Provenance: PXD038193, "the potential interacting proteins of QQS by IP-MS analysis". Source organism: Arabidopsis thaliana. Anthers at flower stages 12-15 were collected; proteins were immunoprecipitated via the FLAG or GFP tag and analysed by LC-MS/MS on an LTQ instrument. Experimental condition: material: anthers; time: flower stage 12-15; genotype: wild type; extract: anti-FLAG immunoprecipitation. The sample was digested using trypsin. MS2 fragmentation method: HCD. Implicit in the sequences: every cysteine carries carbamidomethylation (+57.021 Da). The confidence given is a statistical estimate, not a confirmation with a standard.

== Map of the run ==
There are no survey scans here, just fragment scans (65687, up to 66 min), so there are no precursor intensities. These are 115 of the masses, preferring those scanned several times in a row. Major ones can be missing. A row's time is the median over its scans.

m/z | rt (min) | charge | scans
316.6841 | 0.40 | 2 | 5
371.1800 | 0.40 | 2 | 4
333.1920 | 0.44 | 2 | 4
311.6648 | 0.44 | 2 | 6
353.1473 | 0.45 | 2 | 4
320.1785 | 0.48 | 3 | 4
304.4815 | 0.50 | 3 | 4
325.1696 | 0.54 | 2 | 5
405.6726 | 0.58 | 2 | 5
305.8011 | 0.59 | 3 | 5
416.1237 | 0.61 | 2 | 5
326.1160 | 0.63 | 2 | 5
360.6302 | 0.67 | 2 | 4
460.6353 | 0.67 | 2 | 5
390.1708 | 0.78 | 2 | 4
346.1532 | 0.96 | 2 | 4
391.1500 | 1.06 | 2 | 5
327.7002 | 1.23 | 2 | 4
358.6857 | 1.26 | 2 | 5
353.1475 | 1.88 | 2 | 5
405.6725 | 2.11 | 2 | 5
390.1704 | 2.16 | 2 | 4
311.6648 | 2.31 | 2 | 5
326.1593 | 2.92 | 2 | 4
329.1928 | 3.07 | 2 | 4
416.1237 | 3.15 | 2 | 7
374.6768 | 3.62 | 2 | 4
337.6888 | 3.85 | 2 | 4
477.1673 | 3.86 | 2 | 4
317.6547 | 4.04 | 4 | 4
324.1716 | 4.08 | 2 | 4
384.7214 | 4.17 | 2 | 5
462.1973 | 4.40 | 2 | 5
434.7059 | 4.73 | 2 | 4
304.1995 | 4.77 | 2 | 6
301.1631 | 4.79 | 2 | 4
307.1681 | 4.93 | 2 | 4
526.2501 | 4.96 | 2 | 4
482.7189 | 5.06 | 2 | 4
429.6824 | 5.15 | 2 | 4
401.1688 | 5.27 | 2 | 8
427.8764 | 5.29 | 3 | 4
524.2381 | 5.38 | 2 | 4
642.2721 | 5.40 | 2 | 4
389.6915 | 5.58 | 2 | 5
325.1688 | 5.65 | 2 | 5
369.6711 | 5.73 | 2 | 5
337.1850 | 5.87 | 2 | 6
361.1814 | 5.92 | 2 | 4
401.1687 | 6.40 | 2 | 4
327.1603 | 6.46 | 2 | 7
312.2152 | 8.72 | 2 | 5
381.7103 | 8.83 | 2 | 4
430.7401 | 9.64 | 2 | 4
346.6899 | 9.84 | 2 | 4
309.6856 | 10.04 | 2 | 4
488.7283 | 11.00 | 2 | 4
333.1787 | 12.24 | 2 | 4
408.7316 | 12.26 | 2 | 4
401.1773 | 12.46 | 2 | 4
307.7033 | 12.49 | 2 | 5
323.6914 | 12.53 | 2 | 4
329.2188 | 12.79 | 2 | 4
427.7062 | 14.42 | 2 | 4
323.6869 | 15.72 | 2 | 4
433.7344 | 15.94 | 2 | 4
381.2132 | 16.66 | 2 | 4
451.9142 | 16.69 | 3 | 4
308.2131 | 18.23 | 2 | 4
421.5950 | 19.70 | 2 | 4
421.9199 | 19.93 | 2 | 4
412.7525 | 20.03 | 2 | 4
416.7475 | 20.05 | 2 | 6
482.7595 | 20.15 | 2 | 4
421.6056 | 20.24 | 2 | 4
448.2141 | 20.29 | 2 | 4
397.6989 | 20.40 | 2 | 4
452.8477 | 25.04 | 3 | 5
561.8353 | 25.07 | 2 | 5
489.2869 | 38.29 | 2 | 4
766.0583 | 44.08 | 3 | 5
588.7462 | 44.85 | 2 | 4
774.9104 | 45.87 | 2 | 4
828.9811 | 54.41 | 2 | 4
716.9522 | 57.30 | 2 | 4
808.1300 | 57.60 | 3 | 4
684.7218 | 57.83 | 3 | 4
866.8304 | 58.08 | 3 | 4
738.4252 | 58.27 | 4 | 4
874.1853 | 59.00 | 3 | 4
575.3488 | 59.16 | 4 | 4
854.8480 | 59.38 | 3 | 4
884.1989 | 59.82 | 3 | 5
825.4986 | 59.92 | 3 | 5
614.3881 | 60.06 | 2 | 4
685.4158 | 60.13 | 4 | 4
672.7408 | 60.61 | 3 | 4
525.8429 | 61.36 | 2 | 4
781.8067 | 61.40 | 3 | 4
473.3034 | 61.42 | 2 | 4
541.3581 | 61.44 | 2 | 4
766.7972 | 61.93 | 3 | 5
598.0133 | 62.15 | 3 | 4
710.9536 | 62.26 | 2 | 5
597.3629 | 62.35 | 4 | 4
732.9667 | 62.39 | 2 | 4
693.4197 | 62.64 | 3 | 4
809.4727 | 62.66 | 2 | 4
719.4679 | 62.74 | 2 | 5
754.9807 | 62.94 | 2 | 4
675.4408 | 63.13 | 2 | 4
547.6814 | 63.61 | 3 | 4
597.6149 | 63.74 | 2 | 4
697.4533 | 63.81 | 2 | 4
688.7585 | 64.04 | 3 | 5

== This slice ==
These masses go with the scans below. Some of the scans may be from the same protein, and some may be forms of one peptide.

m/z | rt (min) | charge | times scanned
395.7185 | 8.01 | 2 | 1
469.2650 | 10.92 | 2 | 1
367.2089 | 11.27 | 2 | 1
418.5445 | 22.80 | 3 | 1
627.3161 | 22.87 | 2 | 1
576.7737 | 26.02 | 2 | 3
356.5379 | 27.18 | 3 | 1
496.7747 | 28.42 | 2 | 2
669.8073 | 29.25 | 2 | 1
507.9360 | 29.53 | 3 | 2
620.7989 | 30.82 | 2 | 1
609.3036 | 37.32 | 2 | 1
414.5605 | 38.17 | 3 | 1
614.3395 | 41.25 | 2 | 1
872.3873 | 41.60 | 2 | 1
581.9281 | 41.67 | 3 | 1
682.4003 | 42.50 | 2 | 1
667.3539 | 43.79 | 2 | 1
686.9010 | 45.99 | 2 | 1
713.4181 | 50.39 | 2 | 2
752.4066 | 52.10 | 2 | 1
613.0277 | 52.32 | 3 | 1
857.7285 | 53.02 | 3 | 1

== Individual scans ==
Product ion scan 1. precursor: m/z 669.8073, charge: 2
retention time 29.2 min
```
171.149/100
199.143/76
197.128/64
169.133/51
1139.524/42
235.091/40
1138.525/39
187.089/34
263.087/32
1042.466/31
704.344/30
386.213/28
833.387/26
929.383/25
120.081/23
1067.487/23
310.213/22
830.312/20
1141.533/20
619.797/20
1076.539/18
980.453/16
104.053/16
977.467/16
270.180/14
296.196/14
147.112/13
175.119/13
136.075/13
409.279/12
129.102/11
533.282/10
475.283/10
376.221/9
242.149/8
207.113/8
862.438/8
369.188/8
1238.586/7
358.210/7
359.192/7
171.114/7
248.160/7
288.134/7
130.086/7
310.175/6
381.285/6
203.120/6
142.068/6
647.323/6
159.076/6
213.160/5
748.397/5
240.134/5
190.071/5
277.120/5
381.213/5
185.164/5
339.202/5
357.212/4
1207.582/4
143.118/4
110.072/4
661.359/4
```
Matched peaks: 104.053 -> immonium M; 129.102 -> y1-H2O; 130.086 -> y1-NH3; 147.112 -> y1; 235.091 -> a2; 248.160 -> y2; 263.087 -> b2; 358.210 -> y3-H2O; 359.192 -> y3-NH3; 376.221 -> y3; 475.283 -> y4; 661.359 -> y5; 748.397 -> y6; 862.438 -> y7; 977.467 -> y8; 1076.539 -> y9; 1207.582 -> y10
Top candidate: MMVDNSWVQTK (90%)

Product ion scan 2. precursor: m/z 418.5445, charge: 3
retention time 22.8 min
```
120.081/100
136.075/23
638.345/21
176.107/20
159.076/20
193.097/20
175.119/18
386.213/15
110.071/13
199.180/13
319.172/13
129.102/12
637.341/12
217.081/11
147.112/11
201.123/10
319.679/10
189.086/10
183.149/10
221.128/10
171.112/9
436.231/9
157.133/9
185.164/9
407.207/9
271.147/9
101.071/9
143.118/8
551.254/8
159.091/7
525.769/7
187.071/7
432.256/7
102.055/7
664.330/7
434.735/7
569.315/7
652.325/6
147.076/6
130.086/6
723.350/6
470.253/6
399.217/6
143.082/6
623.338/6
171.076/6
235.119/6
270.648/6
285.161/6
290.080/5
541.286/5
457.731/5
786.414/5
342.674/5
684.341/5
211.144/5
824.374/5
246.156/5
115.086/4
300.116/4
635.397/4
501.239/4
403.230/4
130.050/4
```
Matched peaks: 101.071 -> immonium Q; 110.071 -> immonium H; 159.076 -> a2; 175.119 -> y1; 187.071 -> b2; 285.161 -> y5²⁺; 319.172 -> y3; 342.674 -> y6²⁺; 399.217 -> y7²⁺; 432.256 -> y4; 434.735 -> y8²⁺; 470.253 -> y9²⁺; 525.769 -> y10-NH3²⁺; 569.315 -> y5; 684.341 -> y6
Top candidate: DAQAALDHLSGR (99%)

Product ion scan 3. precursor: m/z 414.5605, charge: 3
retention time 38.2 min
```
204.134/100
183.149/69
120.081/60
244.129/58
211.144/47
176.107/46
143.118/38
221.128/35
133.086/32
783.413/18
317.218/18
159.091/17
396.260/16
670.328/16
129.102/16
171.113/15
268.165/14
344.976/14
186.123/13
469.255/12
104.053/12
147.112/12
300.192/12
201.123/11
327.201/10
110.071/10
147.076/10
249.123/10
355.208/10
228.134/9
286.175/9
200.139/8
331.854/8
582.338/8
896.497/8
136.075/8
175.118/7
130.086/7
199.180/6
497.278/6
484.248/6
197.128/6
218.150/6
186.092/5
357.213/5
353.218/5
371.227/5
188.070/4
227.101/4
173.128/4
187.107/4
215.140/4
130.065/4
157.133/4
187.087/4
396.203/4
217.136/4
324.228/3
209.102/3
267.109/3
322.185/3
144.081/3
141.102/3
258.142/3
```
Matched peaks: 110.071 -> immonium H; 120.081 -> immonium F; 129.102 -> y1-H2O; 130.086 -> y1-NH3; 147.112 -> y1; 159.091 -> immonium W; 200.139 -> y2-H2O; 201.123 -> y2-NH3; 218.150 -> y2; 221.128 -> a2; 249.123 -> b2; 324.228 -> internal-PLL; 331.854 -> y8³⁺; 355.208 -> y3; 484.248 -> y4; 497.278 -> y8²⁺; 670.328 -> y5; 783.413 -> y6; 896.497 -> y7
Top candidate: FTPLLWEHAK (99%)

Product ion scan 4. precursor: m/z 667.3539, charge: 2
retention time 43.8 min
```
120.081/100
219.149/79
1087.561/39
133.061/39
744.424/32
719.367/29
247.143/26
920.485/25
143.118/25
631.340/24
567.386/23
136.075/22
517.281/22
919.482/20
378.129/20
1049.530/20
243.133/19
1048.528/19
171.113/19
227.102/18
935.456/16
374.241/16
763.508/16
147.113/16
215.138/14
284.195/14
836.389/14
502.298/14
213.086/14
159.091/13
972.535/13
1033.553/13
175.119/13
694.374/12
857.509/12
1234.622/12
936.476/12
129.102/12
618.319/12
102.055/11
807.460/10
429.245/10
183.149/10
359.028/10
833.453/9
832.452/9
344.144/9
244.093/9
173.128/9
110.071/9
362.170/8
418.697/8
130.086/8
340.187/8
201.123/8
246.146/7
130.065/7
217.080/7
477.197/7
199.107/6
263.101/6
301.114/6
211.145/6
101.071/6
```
Matched peaks: 101.071 -> immonium Q; 102.055 -> immonium E; 120.081 -> immonium F; 129.102 -> y1-H2O; 130.086 -> y1-NH3; 147.113 -> y1; 219.149 -> a2; 247.143 -> b2; 344.144 -> internal-DDL; 362.170 -> b3; 374.241 -> y4; 378.129 -> internal-FDD; 477.197 -> b4; 502.298 -> y5; 631.340 -> y6; 744.424 -> y7; 857.509 -> y8; 972.535 -> y9; 1087.561 -> y10; 1234.622 -> y11
Top candidate: VFDDLLEQGGLK (99%)

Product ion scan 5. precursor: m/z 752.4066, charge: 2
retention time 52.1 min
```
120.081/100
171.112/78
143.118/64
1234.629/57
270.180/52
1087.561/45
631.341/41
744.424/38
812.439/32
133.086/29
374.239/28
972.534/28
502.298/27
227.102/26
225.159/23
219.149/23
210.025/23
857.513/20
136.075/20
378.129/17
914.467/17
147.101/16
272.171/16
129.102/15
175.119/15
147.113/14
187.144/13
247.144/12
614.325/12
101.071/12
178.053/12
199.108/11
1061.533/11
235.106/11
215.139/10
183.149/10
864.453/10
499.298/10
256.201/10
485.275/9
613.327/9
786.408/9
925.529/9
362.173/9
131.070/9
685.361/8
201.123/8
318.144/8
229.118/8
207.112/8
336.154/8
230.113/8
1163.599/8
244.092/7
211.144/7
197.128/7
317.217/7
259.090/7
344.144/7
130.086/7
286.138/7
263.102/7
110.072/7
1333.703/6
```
Against scan 4, this peptide measures about 170.11 Da heavier. Recurring here: that scan's y4, y5, y6, y7, y8, y9, y10 and y11.
Matched peaks: 101.071 -> immonium Q; 120.081 -> immonium F; 129.102 -> y1-H2O; 130.086 -> y1-NH3; 143.118 -> a2; 147.113 -> y1; 171.112 -> b2; 201.123 -> internal-DL-CO; 219.149 -> internal-VF-CO; 229.118 -> internal-DL; 235.106 -> internal-FD-CO; 247.144 -> internal-VF; 263.102 -> internal-FD; 270.180 -> b3; 317.217 -> y3; 344.144 -> internal-DDL; 362.173 -> internal-VFD; 374.239 -> y4; 378.129 -> internal-FDD; 485.275 -> y5-NH3; 502.298 -> y5; 613.327 -> y6-H2O; 631.341 -> y6; 744.424 -> y7; 857.513 -> y8; 972.534 -> y9; 1087.561 -> y10; 1234.629 -> y11; 1333.703 -> y12
Top candidate: GLVFDDLLEQGGLK (99%)

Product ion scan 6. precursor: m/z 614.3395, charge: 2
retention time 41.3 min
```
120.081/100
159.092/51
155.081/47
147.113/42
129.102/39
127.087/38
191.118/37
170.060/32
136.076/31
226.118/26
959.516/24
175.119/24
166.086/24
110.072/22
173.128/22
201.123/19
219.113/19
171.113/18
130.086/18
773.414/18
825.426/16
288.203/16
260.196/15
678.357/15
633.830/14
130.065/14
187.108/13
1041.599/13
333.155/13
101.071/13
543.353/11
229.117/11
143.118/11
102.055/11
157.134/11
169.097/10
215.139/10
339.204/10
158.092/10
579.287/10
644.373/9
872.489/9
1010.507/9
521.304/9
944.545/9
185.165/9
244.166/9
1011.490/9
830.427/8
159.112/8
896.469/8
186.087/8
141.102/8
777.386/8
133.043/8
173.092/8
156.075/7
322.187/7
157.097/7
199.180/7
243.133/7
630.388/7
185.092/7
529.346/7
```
Matched peaks: 129.102 -> y1-H2O; 130.086 -> y1-NH3; 147.113 -> y1; 159.092 -> immonium W; 260.196 -> y2; 521.304 -> y10²⁺; 543.353 -> y5; 630.388 -> y6; 944.545 -> y9; 1041.599 -> y10
Top candidate: WPSNLSPVSLK (99%)

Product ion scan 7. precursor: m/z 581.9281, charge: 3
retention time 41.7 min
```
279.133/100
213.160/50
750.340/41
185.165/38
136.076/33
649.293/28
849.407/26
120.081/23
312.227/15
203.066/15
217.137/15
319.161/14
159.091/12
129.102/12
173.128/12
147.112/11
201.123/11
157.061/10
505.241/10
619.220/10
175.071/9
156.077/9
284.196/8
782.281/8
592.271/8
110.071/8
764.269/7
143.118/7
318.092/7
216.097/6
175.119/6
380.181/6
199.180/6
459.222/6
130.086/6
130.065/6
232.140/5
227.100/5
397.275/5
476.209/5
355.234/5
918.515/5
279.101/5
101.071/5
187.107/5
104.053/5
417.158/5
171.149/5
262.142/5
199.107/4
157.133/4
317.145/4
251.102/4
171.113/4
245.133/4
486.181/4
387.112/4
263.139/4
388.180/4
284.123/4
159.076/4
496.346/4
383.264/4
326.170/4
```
Matched peaks: 129.102 -> y1-H2O; 130.086 -> y1-NH3; 136.076 -> immonium Y; 147.112 -> y1; 159.091 -> immonium W; 175.071 -> a2; 203.066 -> b2; 262.142 -> y2; 318.092 -> b3; 319.161 -> y3; 387.112 -> b4-H2O; 417.158 -> internal-DDSV; 486.181 -> b5-H2O; 505.241 -> y4; 592.271 -> y5; 619.220 -> b6; 649.293 -> y6; 750.340 -> y7; 764.269 -> b7-H2O; 782.281 -> b7; 849.407 -> y8
Top candidate: SDDSVDYIVTGSWGDK (99%)

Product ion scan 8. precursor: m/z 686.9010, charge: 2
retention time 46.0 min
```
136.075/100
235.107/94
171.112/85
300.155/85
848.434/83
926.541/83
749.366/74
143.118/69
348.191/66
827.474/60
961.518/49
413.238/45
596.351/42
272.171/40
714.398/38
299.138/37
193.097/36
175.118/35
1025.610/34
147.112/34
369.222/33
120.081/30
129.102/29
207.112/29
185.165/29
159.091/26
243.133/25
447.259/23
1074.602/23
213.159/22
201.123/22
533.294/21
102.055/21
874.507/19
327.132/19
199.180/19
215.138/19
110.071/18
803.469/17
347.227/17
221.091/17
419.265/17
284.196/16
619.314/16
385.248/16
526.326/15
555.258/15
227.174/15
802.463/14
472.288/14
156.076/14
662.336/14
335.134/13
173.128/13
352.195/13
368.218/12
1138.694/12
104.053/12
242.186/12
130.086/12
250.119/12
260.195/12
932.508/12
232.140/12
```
Matched peaks: 136.075 -> immonium Y; 175.118 -> y1; 207.112 -> a2; 235.107 -> b2; 272.171 -> y2; 284.196 -> internal-ALV; 348.191 -> b3; 419.265 -> a4; 447.259 -> b4; 472.288 -> y4; 827.474 -> y7; 926.541 -> y8; 1025.610 -> y9; 1138.694 -> y10
Top candidate: YALVVLNQSLPR (99%)
Looks chimeric with: GLELLVSEGESIK, 2+, precursor 687.38. Ions: 147.112 -> y1; 171.112 -> b2; 260.195 -> y2; 300.155 -> b3; 347.227 -> y3; 413.238 -> b4; 526.326 -> b5; 533.294 -> y5; 662.336 -> y6; 749.366 -> y7; 848.434 -> y8; 961.518 -> y9; 1074.602 -> y10

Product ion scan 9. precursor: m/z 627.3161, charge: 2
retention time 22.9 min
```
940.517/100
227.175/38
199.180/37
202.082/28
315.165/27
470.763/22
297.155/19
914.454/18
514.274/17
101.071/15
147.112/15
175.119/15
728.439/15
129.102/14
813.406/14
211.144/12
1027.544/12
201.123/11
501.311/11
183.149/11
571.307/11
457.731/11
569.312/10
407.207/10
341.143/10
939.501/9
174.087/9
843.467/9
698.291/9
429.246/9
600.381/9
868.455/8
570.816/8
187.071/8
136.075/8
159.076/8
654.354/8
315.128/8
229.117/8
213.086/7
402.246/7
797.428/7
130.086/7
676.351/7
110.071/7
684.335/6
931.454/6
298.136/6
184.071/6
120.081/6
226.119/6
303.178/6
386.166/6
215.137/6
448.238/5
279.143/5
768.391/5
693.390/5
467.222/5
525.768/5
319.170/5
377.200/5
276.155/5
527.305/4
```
Same neutral mass as scan 2, at another charge and at about the same time. Recurring here: scan 2's b2, y1, y3, y5 and y6.
Matched peaks: 101.071 -> immonium Q; 110.071 -> immonium H; 159.076 -> a2; 175.119 -> y1; 187.071 -> b2; 315.128 -> b3; 319.170 -> y3; 386.166 -> b4; 525.768 -> y10-NH3²⁺; 569.312 -> y5; 684.335 -> y6; 797.428 -> y7; 868.455 -> y8; 939.501 -> y9
Top candidate: DAQAALDHLSGR (90%)
Looks chimeric with: LLLTHDIATEK, 2+, precursor 627.36. Ions: 147.112 -> y1; 227.175 -> b2; 276.155 -> y2; 377.200 -> y3; 448.238 -> y4; 676.351 -> y6; 693.390 -> b6; 813.406 -> y7; 914.454 -> y8; 1027.544 -> y9

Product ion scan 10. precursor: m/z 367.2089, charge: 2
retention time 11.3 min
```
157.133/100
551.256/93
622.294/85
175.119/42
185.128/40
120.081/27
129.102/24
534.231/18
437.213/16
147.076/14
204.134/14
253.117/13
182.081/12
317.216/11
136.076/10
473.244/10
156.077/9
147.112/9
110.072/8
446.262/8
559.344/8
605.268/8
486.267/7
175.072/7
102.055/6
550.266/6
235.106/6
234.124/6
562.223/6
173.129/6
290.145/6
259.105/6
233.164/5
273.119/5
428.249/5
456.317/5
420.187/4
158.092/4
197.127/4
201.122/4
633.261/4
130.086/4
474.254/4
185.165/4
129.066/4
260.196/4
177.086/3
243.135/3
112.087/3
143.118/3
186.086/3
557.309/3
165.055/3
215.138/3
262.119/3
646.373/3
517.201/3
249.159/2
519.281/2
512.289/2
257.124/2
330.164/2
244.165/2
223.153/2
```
Matched peaks: 102.055 -> immonium E; 129.102 -> y1-H2O; 130.086 -> y1-NH3; 147.076 -> a2; 147.112 -> y1; 175.072 -> b2; 204.134 -> y2; 317.216 -> y3; 428.249 -> y4-H2O; 446.262 -> y4; 559.344 -> y5; 646.373 -> y6
Top candidate: SSLEIGK (90%)

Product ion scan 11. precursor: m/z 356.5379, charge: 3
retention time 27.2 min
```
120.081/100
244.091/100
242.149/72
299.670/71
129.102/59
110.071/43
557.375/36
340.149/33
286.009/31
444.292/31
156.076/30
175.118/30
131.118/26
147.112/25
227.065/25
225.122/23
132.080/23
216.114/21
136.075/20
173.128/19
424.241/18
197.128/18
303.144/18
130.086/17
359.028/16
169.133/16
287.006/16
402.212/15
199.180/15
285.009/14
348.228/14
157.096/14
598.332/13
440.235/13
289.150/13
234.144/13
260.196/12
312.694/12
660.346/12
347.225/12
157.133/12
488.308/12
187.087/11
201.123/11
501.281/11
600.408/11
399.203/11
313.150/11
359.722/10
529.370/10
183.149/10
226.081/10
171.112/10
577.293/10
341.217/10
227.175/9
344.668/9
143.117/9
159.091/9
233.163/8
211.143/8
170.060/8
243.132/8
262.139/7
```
Matched peaks: 110.071 -> immonium H; 129.102 -> y1-H2O; 130.086 -> y1-NH3; 147.112 -> y1; 159.091 -> immonium W; 216.114 -> a2; 260.196 -> y2; 312.694 -> y5²⁺
Top candidate: GWISHVQLK (90%)

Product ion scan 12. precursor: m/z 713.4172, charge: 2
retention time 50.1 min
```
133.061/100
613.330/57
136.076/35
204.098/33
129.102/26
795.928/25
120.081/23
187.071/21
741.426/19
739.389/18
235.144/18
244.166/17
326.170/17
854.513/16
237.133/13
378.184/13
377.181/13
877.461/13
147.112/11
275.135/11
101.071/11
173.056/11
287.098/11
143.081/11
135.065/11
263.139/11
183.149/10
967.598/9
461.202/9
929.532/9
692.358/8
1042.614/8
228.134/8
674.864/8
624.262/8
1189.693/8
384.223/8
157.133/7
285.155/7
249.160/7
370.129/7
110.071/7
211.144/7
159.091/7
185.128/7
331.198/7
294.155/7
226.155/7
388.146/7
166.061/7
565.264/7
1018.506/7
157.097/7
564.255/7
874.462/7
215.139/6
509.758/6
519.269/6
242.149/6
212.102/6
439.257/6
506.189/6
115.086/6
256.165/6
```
Matched peaks: 101.071 -> immonium Q; 129.102 -> a2; 147.112 -> y1; 157.097 -> b2; 256.165 -> b3; 384.223 -> b4; 929.532 -> y8; 1042.614 -> y9
Top candidate: VGVQIQEDLALLK (70%); or anything else (30%)

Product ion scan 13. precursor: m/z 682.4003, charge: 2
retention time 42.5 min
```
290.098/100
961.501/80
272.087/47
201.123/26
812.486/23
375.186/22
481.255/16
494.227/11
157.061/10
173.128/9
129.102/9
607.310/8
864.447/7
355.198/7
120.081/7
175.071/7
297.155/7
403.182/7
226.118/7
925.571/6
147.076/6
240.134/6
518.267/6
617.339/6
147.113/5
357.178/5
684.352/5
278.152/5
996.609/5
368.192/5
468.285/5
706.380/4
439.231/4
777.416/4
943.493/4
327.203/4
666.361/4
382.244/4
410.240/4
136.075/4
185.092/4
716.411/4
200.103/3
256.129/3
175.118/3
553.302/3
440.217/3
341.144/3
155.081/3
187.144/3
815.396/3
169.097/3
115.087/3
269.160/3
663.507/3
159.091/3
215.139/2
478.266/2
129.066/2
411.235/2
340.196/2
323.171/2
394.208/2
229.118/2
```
Matched peaks: 115.087 -> a2; 129.102 -> y1-H2O; 147.113 -> y1; 200.103 -> b3; 269.160 -> a4; 297.155 -> b4; 340.196 -> a5; 368.192 -> b5; 411.235 -> a6; 439.231 -> b6; 812.486 -> y7; 925.571 -> y8; 996.609 -> y9
Top candidate: AAGPAALPENVLLK (80%); or anything else (20%)

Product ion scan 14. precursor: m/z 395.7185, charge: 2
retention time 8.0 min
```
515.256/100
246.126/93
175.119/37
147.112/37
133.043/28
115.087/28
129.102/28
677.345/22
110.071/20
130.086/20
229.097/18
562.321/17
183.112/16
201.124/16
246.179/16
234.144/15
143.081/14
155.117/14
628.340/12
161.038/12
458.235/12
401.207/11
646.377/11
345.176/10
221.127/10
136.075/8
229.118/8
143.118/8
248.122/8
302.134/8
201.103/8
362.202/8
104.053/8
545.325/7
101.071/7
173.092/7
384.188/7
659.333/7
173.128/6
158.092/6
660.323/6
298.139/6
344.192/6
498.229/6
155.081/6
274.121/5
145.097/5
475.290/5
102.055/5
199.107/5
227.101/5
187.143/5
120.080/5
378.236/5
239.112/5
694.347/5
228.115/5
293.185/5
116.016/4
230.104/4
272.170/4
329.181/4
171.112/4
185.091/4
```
Matched peaks: 101.071 -> immonium Q; 129.102 -> y1-H2O; 130.086 -> y1-NH3; 147.112 -> y1; 201.124 -> a2; 229.118 -> b2; 234.144 -> y2; 298.139 -> b3-H2O; 329.181 -> internal-SIQ; 344.192 -> y3-H2O; 345.176 -> y3-NH3; 362.202 -> y3; 475.290 -> y4; 562.321 -> y5; 659.333 -> y6-H2O; 660.323 -> y6-NH3; 677.345 -> y6
Top candidate: LDSIQSK (99%)

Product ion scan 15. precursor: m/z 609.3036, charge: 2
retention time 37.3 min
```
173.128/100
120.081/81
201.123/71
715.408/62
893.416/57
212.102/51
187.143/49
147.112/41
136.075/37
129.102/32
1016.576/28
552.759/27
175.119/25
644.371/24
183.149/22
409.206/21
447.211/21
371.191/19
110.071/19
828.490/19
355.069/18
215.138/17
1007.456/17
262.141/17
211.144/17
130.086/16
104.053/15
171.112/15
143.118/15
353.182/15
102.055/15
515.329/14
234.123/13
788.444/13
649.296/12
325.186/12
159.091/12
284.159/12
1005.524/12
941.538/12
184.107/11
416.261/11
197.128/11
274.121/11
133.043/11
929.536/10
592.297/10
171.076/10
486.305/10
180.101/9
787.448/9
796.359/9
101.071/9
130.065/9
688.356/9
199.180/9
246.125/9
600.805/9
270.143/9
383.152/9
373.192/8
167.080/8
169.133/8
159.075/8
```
Matched peaks: 120.081 -> immonium F; 129.102 -> y1-H2O; 130.086 -> y1-NH3; 133.043 -> immonium C(cam); 147.112 -> y1; 183.149 -> a2; 211.144 -> b2; 325.186 -> b3; 447.211 -> y7²⁺; 552.759 -> y9²⁺; 649.296 -> y5; 796.359 -> y6; 893.416 -> y7; 1007.456 -> y8
Top candidate: LPNPFCDNLK (99%)

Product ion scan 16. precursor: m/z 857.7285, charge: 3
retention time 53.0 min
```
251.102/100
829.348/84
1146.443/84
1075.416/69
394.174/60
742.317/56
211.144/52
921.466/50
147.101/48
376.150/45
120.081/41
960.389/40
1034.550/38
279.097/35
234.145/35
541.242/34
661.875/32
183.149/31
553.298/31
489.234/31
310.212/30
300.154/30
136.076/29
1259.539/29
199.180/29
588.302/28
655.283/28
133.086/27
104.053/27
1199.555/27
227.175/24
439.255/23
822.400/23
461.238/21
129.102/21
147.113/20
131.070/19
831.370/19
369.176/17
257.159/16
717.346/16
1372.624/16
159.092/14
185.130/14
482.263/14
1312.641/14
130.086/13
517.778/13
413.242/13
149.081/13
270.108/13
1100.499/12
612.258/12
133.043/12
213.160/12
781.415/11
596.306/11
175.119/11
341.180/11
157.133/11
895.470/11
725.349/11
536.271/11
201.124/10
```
Matched peaks: 104.053 -> immonium M; 120.081 -> immonium F; 129.102 -> y1-H2O; 130.086 -> y1-NH3; 133.043 -> immonium C(cam); 136.076 -> immonium Y; 147.113 -> y1; 157.133 -> internal-IA-CO; 183.149 -> internal-PL-CO; 185.130 -> internal-IA; 199.180 -> internal-LI-CO; 211.144 -> internal-PL; 213.160 -> internal-LV; 227.175 -> internal-LI; 234.145 -> y2; 251.102 -> a2; 270.108 -> internal-PDG; 279.097 -> b2; 300.154 -> internal-IAD; 310.212 -> internal-PLV; 369.176 -> internal-PDGV; 376.150 -> b3; 394.174 -> y3; 413.242 -> internal-LIAD; 439.255 -> internal-PLVE; 461.238 -> a4; 482.263 -> internal-PDGVL; 489.234 -> b4; 541.242 -> y4; 553.298 -> internal-PLVEN; 588.302 -> b5; 655.283 -> y5; 717.346 -> b6; 742.317 -> y6; 829.348 -> y7; 960.389 -> y8; 1075.416 -> y9; 1146.443 -> y10; 1199.555 -> b11; 1259.539 -> y11; 1312.641 -> b12; 1372.624 -> y12
Top candidate: DYPLVENPDGVLIADMSSNFCSK (99%)

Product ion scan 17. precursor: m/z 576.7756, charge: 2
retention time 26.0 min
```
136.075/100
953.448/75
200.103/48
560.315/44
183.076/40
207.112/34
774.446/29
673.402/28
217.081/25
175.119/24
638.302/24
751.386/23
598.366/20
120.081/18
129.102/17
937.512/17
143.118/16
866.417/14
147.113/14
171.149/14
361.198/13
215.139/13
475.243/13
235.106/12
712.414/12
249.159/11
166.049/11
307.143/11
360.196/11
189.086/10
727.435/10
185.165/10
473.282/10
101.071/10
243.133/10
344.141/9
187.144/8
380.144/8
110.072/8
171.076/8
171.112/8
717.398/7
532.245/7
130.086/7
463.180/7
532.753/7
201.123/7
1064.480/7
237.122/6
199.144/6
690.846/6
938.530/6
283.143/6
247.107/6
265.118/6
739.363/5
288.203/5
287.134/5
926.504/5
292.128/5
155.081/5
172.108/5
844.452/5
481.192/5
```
Matched peaks: 101.071 -> immonium Q; 136.075 -> immonium Y; 172.108 -> a2; 175.119 -> y1; 183.076 -> b2-NH3; 200.103 -> b2; 287.134 -> b3; 361.198 -> y2; 475.243 -> y3; 532.245 -> y8-H2O²⁺; 638.302 -> y4; 751.386 -> y5; 866.417 -> y6; 953.448 -> y7; 1064.480 -> y8-NH3
Top candidate: AQSDLYNWR (99%)

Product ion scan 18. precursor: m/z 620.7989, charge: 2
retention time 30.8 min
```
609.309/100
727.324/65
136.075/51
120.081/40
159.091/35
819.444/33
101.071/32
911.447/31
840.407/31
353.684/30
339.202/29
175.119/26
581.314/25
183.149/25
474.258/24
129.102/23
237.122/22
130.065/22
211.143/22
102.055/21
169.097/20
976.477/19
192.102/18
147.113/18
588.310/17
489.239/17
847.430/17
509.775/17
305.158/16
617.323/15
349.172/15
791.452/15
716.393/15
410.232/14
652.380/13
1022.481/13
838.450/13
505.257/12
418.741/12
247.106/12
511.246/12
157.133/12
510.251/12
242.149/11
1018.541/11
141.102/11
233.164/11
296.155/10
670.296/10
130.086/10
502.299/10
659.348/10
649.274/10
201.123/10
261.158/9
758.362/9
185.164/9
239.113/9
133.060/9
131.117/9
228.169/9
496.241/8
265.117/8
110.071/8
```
Matched peaks: 102.055 -> immonium E; 136.075 -> immonium Y; 175.119 -> y1; 237.122 -> a2; 247.106 -> b2-H2O; 265.117 -> b2; 502.299 -> y4; 617.323 -> y5; 716.393 -> y6; 847.430 -> y7; 976.477 -> y8
Top candidate: YTEMVDDVIR (99%)
Looks chimeric with: RHESVPLQAIGSSFSDK, 3+, precursor 619.99. Ions: 147.113 -> y1; 349.172 -> y3; 496.241 -> y4; 609.309 -> b5; 727.324 -> y7; 819.444 -> b7; 840.407 -> y8; 911.447 -> y9; 1018.541 -> b9

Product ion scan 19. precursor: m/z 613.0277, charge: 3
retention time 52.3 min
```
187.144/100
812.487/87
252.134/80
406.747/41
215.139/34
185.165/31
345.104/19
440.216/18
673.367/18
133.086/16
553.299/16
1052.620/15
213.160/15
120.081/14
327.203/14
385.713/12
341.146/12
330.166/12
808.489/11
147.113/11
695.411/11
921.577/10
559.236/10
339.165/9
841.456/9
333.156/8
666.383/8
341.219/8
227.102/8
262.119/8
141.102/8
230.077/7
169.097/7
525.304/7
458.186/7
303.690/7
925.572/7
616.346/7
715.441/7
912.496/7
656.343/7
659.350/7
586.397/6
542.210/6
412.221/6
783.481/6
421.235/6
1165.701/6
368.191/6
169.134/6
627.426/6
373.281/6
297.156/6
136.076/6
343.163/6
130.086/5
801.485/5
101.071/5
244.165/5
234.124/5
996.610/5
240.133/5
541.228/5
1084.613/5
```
Matched peaks: 120.081 -> immonium F; 130.086 -> y1-NH3; 141.102 -> internal-PA-CO; 147.113 -> y1; 169.097 -> internal-PA; 185.165 -> a2; 187.144 -> y3²⁺; 213.160 -> b2; 227.102 -> internal-PE; 234.124 -> internal-NF-CO; 240.133 -> internal-PAA; 262.119 -> internal-NF; 297.156 -> internal-AAGP; 327.203 -> b3; 333.156 -> internal-NFA; 341.146 -> internal-PEN; 343.163 -> internal-ENV; 373.281 -> y3; 406.747 -> y7²⁺; 440.216 -> internal-PENV; 553.299 -> internal-PENVL; 586.397 -> y5; 616.346 -> b6; 656.343 -> b7-NH3; 666.383 -> internal-PENVLL; 673.367 -> b7; 715.441 -> y6; 812.487 -> y7; 841.456 -> b9; 912.496 -> b10; 925.572 -> y8; 996.610 -> y9
Top candidate: VINFAAGPAALPENVLLK (99%)

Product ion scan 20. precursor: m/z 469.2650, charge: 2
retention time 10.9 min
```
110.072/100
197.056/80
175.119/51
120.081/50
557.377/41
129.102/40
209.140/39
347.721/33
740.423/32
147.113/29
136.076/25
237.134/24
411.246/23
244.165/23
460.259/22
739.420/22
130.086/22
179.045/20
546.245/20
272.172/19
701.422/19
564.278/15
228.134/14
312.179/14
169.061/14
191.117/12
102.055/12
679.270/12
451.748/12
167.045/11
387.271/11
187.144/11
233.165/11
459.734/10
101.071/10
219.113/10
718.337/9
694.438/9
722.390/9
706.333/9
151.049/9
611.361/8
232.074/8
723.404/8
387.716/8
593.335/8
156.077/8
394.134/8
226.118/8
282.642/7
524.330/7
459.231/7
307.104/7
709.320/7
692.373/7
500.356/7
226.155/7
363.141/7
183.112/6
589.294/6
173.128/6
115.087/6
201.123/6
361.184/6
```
Matched peaks: 102.055 -> a1; 110.072 -> immonium H; 175.119 -> y1; 347.721 -> y6²⁺; 363.141 -> b3-H2O; 387.271 -> y3; 460.259 -> p-H2O²⁺; 500.356 -> y4; 557.377 -> y5; 694.438 -> y6
Top candidate: ENHGIVIR (50%); or ENHGIVLR (50%)

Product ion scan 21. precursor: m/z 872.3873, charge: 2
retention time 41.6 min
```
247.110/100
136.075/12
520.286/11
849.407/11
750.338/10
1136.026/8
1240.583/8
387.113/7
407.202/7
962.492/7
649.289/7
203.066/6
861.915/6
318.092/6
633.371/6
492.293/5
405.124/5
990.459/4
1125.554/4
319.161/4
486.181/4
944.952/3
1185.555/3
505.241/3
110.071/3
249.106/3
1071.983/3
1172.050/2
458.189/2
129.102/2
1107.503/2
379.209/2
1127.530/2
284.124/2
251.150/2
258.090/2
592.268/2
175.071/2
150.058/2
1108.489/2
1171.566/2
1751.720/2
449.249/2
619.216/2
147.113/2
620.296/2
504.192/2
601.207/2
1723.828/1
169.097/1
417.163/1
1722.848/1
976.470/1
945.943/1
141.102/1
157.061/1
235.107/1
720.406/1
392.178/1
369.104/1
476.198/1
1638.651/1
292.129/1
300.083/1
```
Same neutral mass as scan 7, in a different charge state and at about the same time. Recurring here: scan 7's b6, y1, y3, y4, y5, y6, y7 and y8.
Matched peaks: 129.102 -> y1-H2O; 136.075 -> immonium Y; 147.113 -> y1; 175.071 -> a2; 203.066 -> b2; 300.083 -> b3-H2O; 318.092 -> b3; 319.161 -> y3; 387.113 -> b4-H2O; 392.178 -> internal-DYI; 405.124 -> b4; 417.163 -> internal-DDSV; 476.198 -> a5; 486.181 -> b5-H2O; 504.192 -> b5; 505.241 -> y4; 592.268 -> y5; 601.207 -> b6-H2O; 619.216 -> b6; 649.289 -> y6; 750.338 -> y7; 849.407 -> y8; 962.492 -> y9; 1125.554 -> y10; 1240.583 -> y11
Top candidate: SDDSVDYIVTGSWGDK (99%)

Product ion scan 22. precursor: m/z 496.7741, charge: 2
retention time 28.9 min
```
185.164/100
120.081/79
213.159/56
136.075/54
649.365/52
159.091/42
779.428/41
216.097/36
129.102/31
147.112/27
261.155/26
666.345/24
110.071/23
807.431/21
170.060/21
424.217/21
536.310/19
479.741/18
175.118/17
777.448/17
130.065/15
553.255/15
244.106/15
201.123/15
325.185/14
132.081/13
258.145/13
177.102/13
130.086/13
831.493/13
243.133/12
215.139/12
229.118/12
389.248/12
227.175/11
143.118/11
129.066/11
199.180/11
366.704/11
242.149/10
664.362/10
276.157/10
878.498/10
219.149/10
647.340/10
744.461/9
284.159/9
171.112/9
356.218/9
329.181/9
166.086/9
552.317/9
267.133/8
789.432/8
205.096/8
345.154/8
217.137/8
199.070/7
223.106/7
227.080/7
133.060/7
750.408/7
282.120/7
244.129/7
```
Matched peaks: 120.081 -> immonium F; 129.102 -> y1-H2O; 130.086 -> y1-NH3; 147.112 -> y1; 199.070 -> b2-NH3; 216.097 -> b2; 258.145 -> y2-H2O; 276.157 -> y2; 329.181 -> b3; 536.310 -> y4; 647.340 -> y5-NH3; 664.362 -> y5; 777.448 -> y6
Top candidate: TNLQFLEK (98%)
Looks chimeric with: WGTPYLTR, 2+, precursor 497.26. Ions: 175.118 -> y1; 244.106 -> b2; 345.154 -> b3; 389.248 -> y3; 649.365 -> y5; 750.408 -> y6; 807.431 -> y7

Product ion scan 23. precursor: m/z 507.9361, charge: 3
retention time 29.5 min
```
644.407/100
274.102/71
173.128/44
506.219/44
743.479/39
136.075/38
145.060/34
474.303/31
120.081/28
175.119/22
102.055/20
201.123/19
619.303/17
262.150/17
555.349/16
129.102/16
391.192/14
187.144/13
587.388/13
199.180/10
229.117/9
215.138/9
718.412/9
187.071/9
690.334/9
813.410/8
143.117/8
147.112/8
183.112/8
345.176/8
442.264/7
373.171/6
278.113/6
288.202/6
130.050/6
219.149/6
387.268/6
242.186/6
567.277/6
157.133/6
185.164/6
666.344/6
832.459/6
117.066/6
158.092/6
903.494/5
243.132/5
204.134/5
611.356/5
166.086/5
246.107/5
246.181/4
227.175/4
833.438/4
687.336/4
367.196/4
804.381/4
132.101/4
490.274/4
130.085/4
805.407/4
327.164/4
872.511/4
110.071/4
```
Matched peaks: 102.055 -> immonium E; 136.075 -> immonium Y; 158.092 -> y1-NH3; 175.119 -> y1; 183.112 -> b2-NH3; 262.150 -> y2; 391.192 -> y3; 442.264 -> b4; 506.219 -> y4; 555.349 -> b5; 619.303 -> y5; 690.334 -> y6; 718.412 -> b6; 804.381 -> y7; 832.459 -> b7; 903.494 -> b8
Top candidate: KAELLYNAIDESR (99%)
Looks chimeric with: SGEVGLSVLR, 2+, precursor 508.79. Ions: 145.060 -> b2; 274.102 -> b3; 288.202 -> y2; 373.171 -> b4; 387.268 -> y3; 474.303 -> y4; 587.388 -> y5; 644.407 -> y6; 743.479 -> y7

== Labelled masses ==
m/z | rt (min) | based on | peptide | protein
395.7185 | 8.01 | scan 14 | LDSIQSK | RICE1
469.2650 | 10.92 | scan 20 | ENHGIVIR (I or L uncertain) | RICE1 (or a close relative)
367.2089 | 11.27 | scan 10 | SSLEIGK | RICE1
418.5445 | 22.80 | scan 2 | DAQAALDHLSGR | WAV2
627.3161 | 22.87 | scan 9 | DAQAALDHLSGR | WAV2
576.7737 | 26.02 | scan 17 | AQSDLYNWR | PSAT2
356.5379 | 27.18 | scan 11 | GWISHVQLK | BRO1
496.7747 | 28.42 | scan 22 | TNLQFLEK | WAV2
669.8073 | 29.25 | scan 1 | MMVDNSWVQTK | RICE1
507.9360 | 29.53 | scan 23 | KAELLYNAIDESR | PSAT2
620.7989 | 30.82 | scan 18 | YTEMVDDVIR | BRO1
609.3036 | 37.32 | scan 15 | LPNPFCDNLK | RICE1
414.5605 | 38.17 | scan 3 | FTPLLWEHAK | hypothetical protein (A0A7G2DS10) (or a close relative)
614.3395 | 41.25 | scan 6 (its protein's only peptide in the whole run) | WPSNLSPVSLK | Gb|AAD20392.1 (Q9FGE0) (rests on one peptide)
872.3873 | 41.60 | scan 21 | SDDSVDYIVTGSWGDK | PSAT2
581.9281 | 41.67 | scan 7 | SDDSVDYIVTGSWGDK | PSAT2
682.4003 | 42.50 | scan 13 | AAGPAALPENVLLK (uncertain) | PSAT2, if the peptide is right
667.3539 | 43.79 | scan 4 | VFDDLLEQGGLK | PSAT2
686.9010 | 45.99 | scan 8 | YALVVLNQSLPR | hypothetical protein (A0A7G2DS10)
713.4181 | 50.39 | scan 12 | VGVQIQEDLALLK (uncertain) | RICE1, if the peptide is right
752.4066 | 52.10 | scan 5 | GLVFDDLLEQGGLK | PSAT2
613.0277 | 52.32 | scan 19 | VINFAAGPAALPENVLLK | PSAT2
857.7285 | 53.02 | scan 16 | DYPLVENPDGVLIADMSSNFCSK | PSAT2

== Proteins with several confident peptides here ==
- Scans 1, 10, 14, 15 and 20: 5 peptides of Protein RISC-INTERACTING CLEARING 3'-5' EXORIBONUCLEASE 1 (RICE1, Q9SF21). These scans cover residues 10-20, 84-93, 120-134 and 165-171 of its 200 residues. 1 of the peptides could also come from a close relative. Scan 12 may belong here too.
- Scans 2, 9 and 22: 2 peptides of Alpha/beta hydrolase domain-containing protein WAV2 (WAV2, Q8RXP6). These scans cover residues 134-145 and 289-296 of its 308 residues.
- Scans 3 and 8: 2 peptides of hypothetical protein (AT9943_LOCUS170, A0A7G2DS10). These scans cover residues 1253-1274 of its 1397 residues. 1 of the peptides could also come from a close relative.
- Scans 4, 5, 7, 16, 17, 19, 21 and 23: 7 peptides of Phosphoserine aminotransferase 2, chloroplastic (PSAT2, Q9SHP0). These scans cover residues 63-89, 149-164, 219-241, 309-322 and 331-343 of its 422 residues. Scan 13 may belong here too.
- Scans 11 and 18: 2 peptides of Vacuolar-sorting protein BRO1 (BRO1, F4HXZ1). These scans cover residues 246-254 and 381-390 of its 846 residues.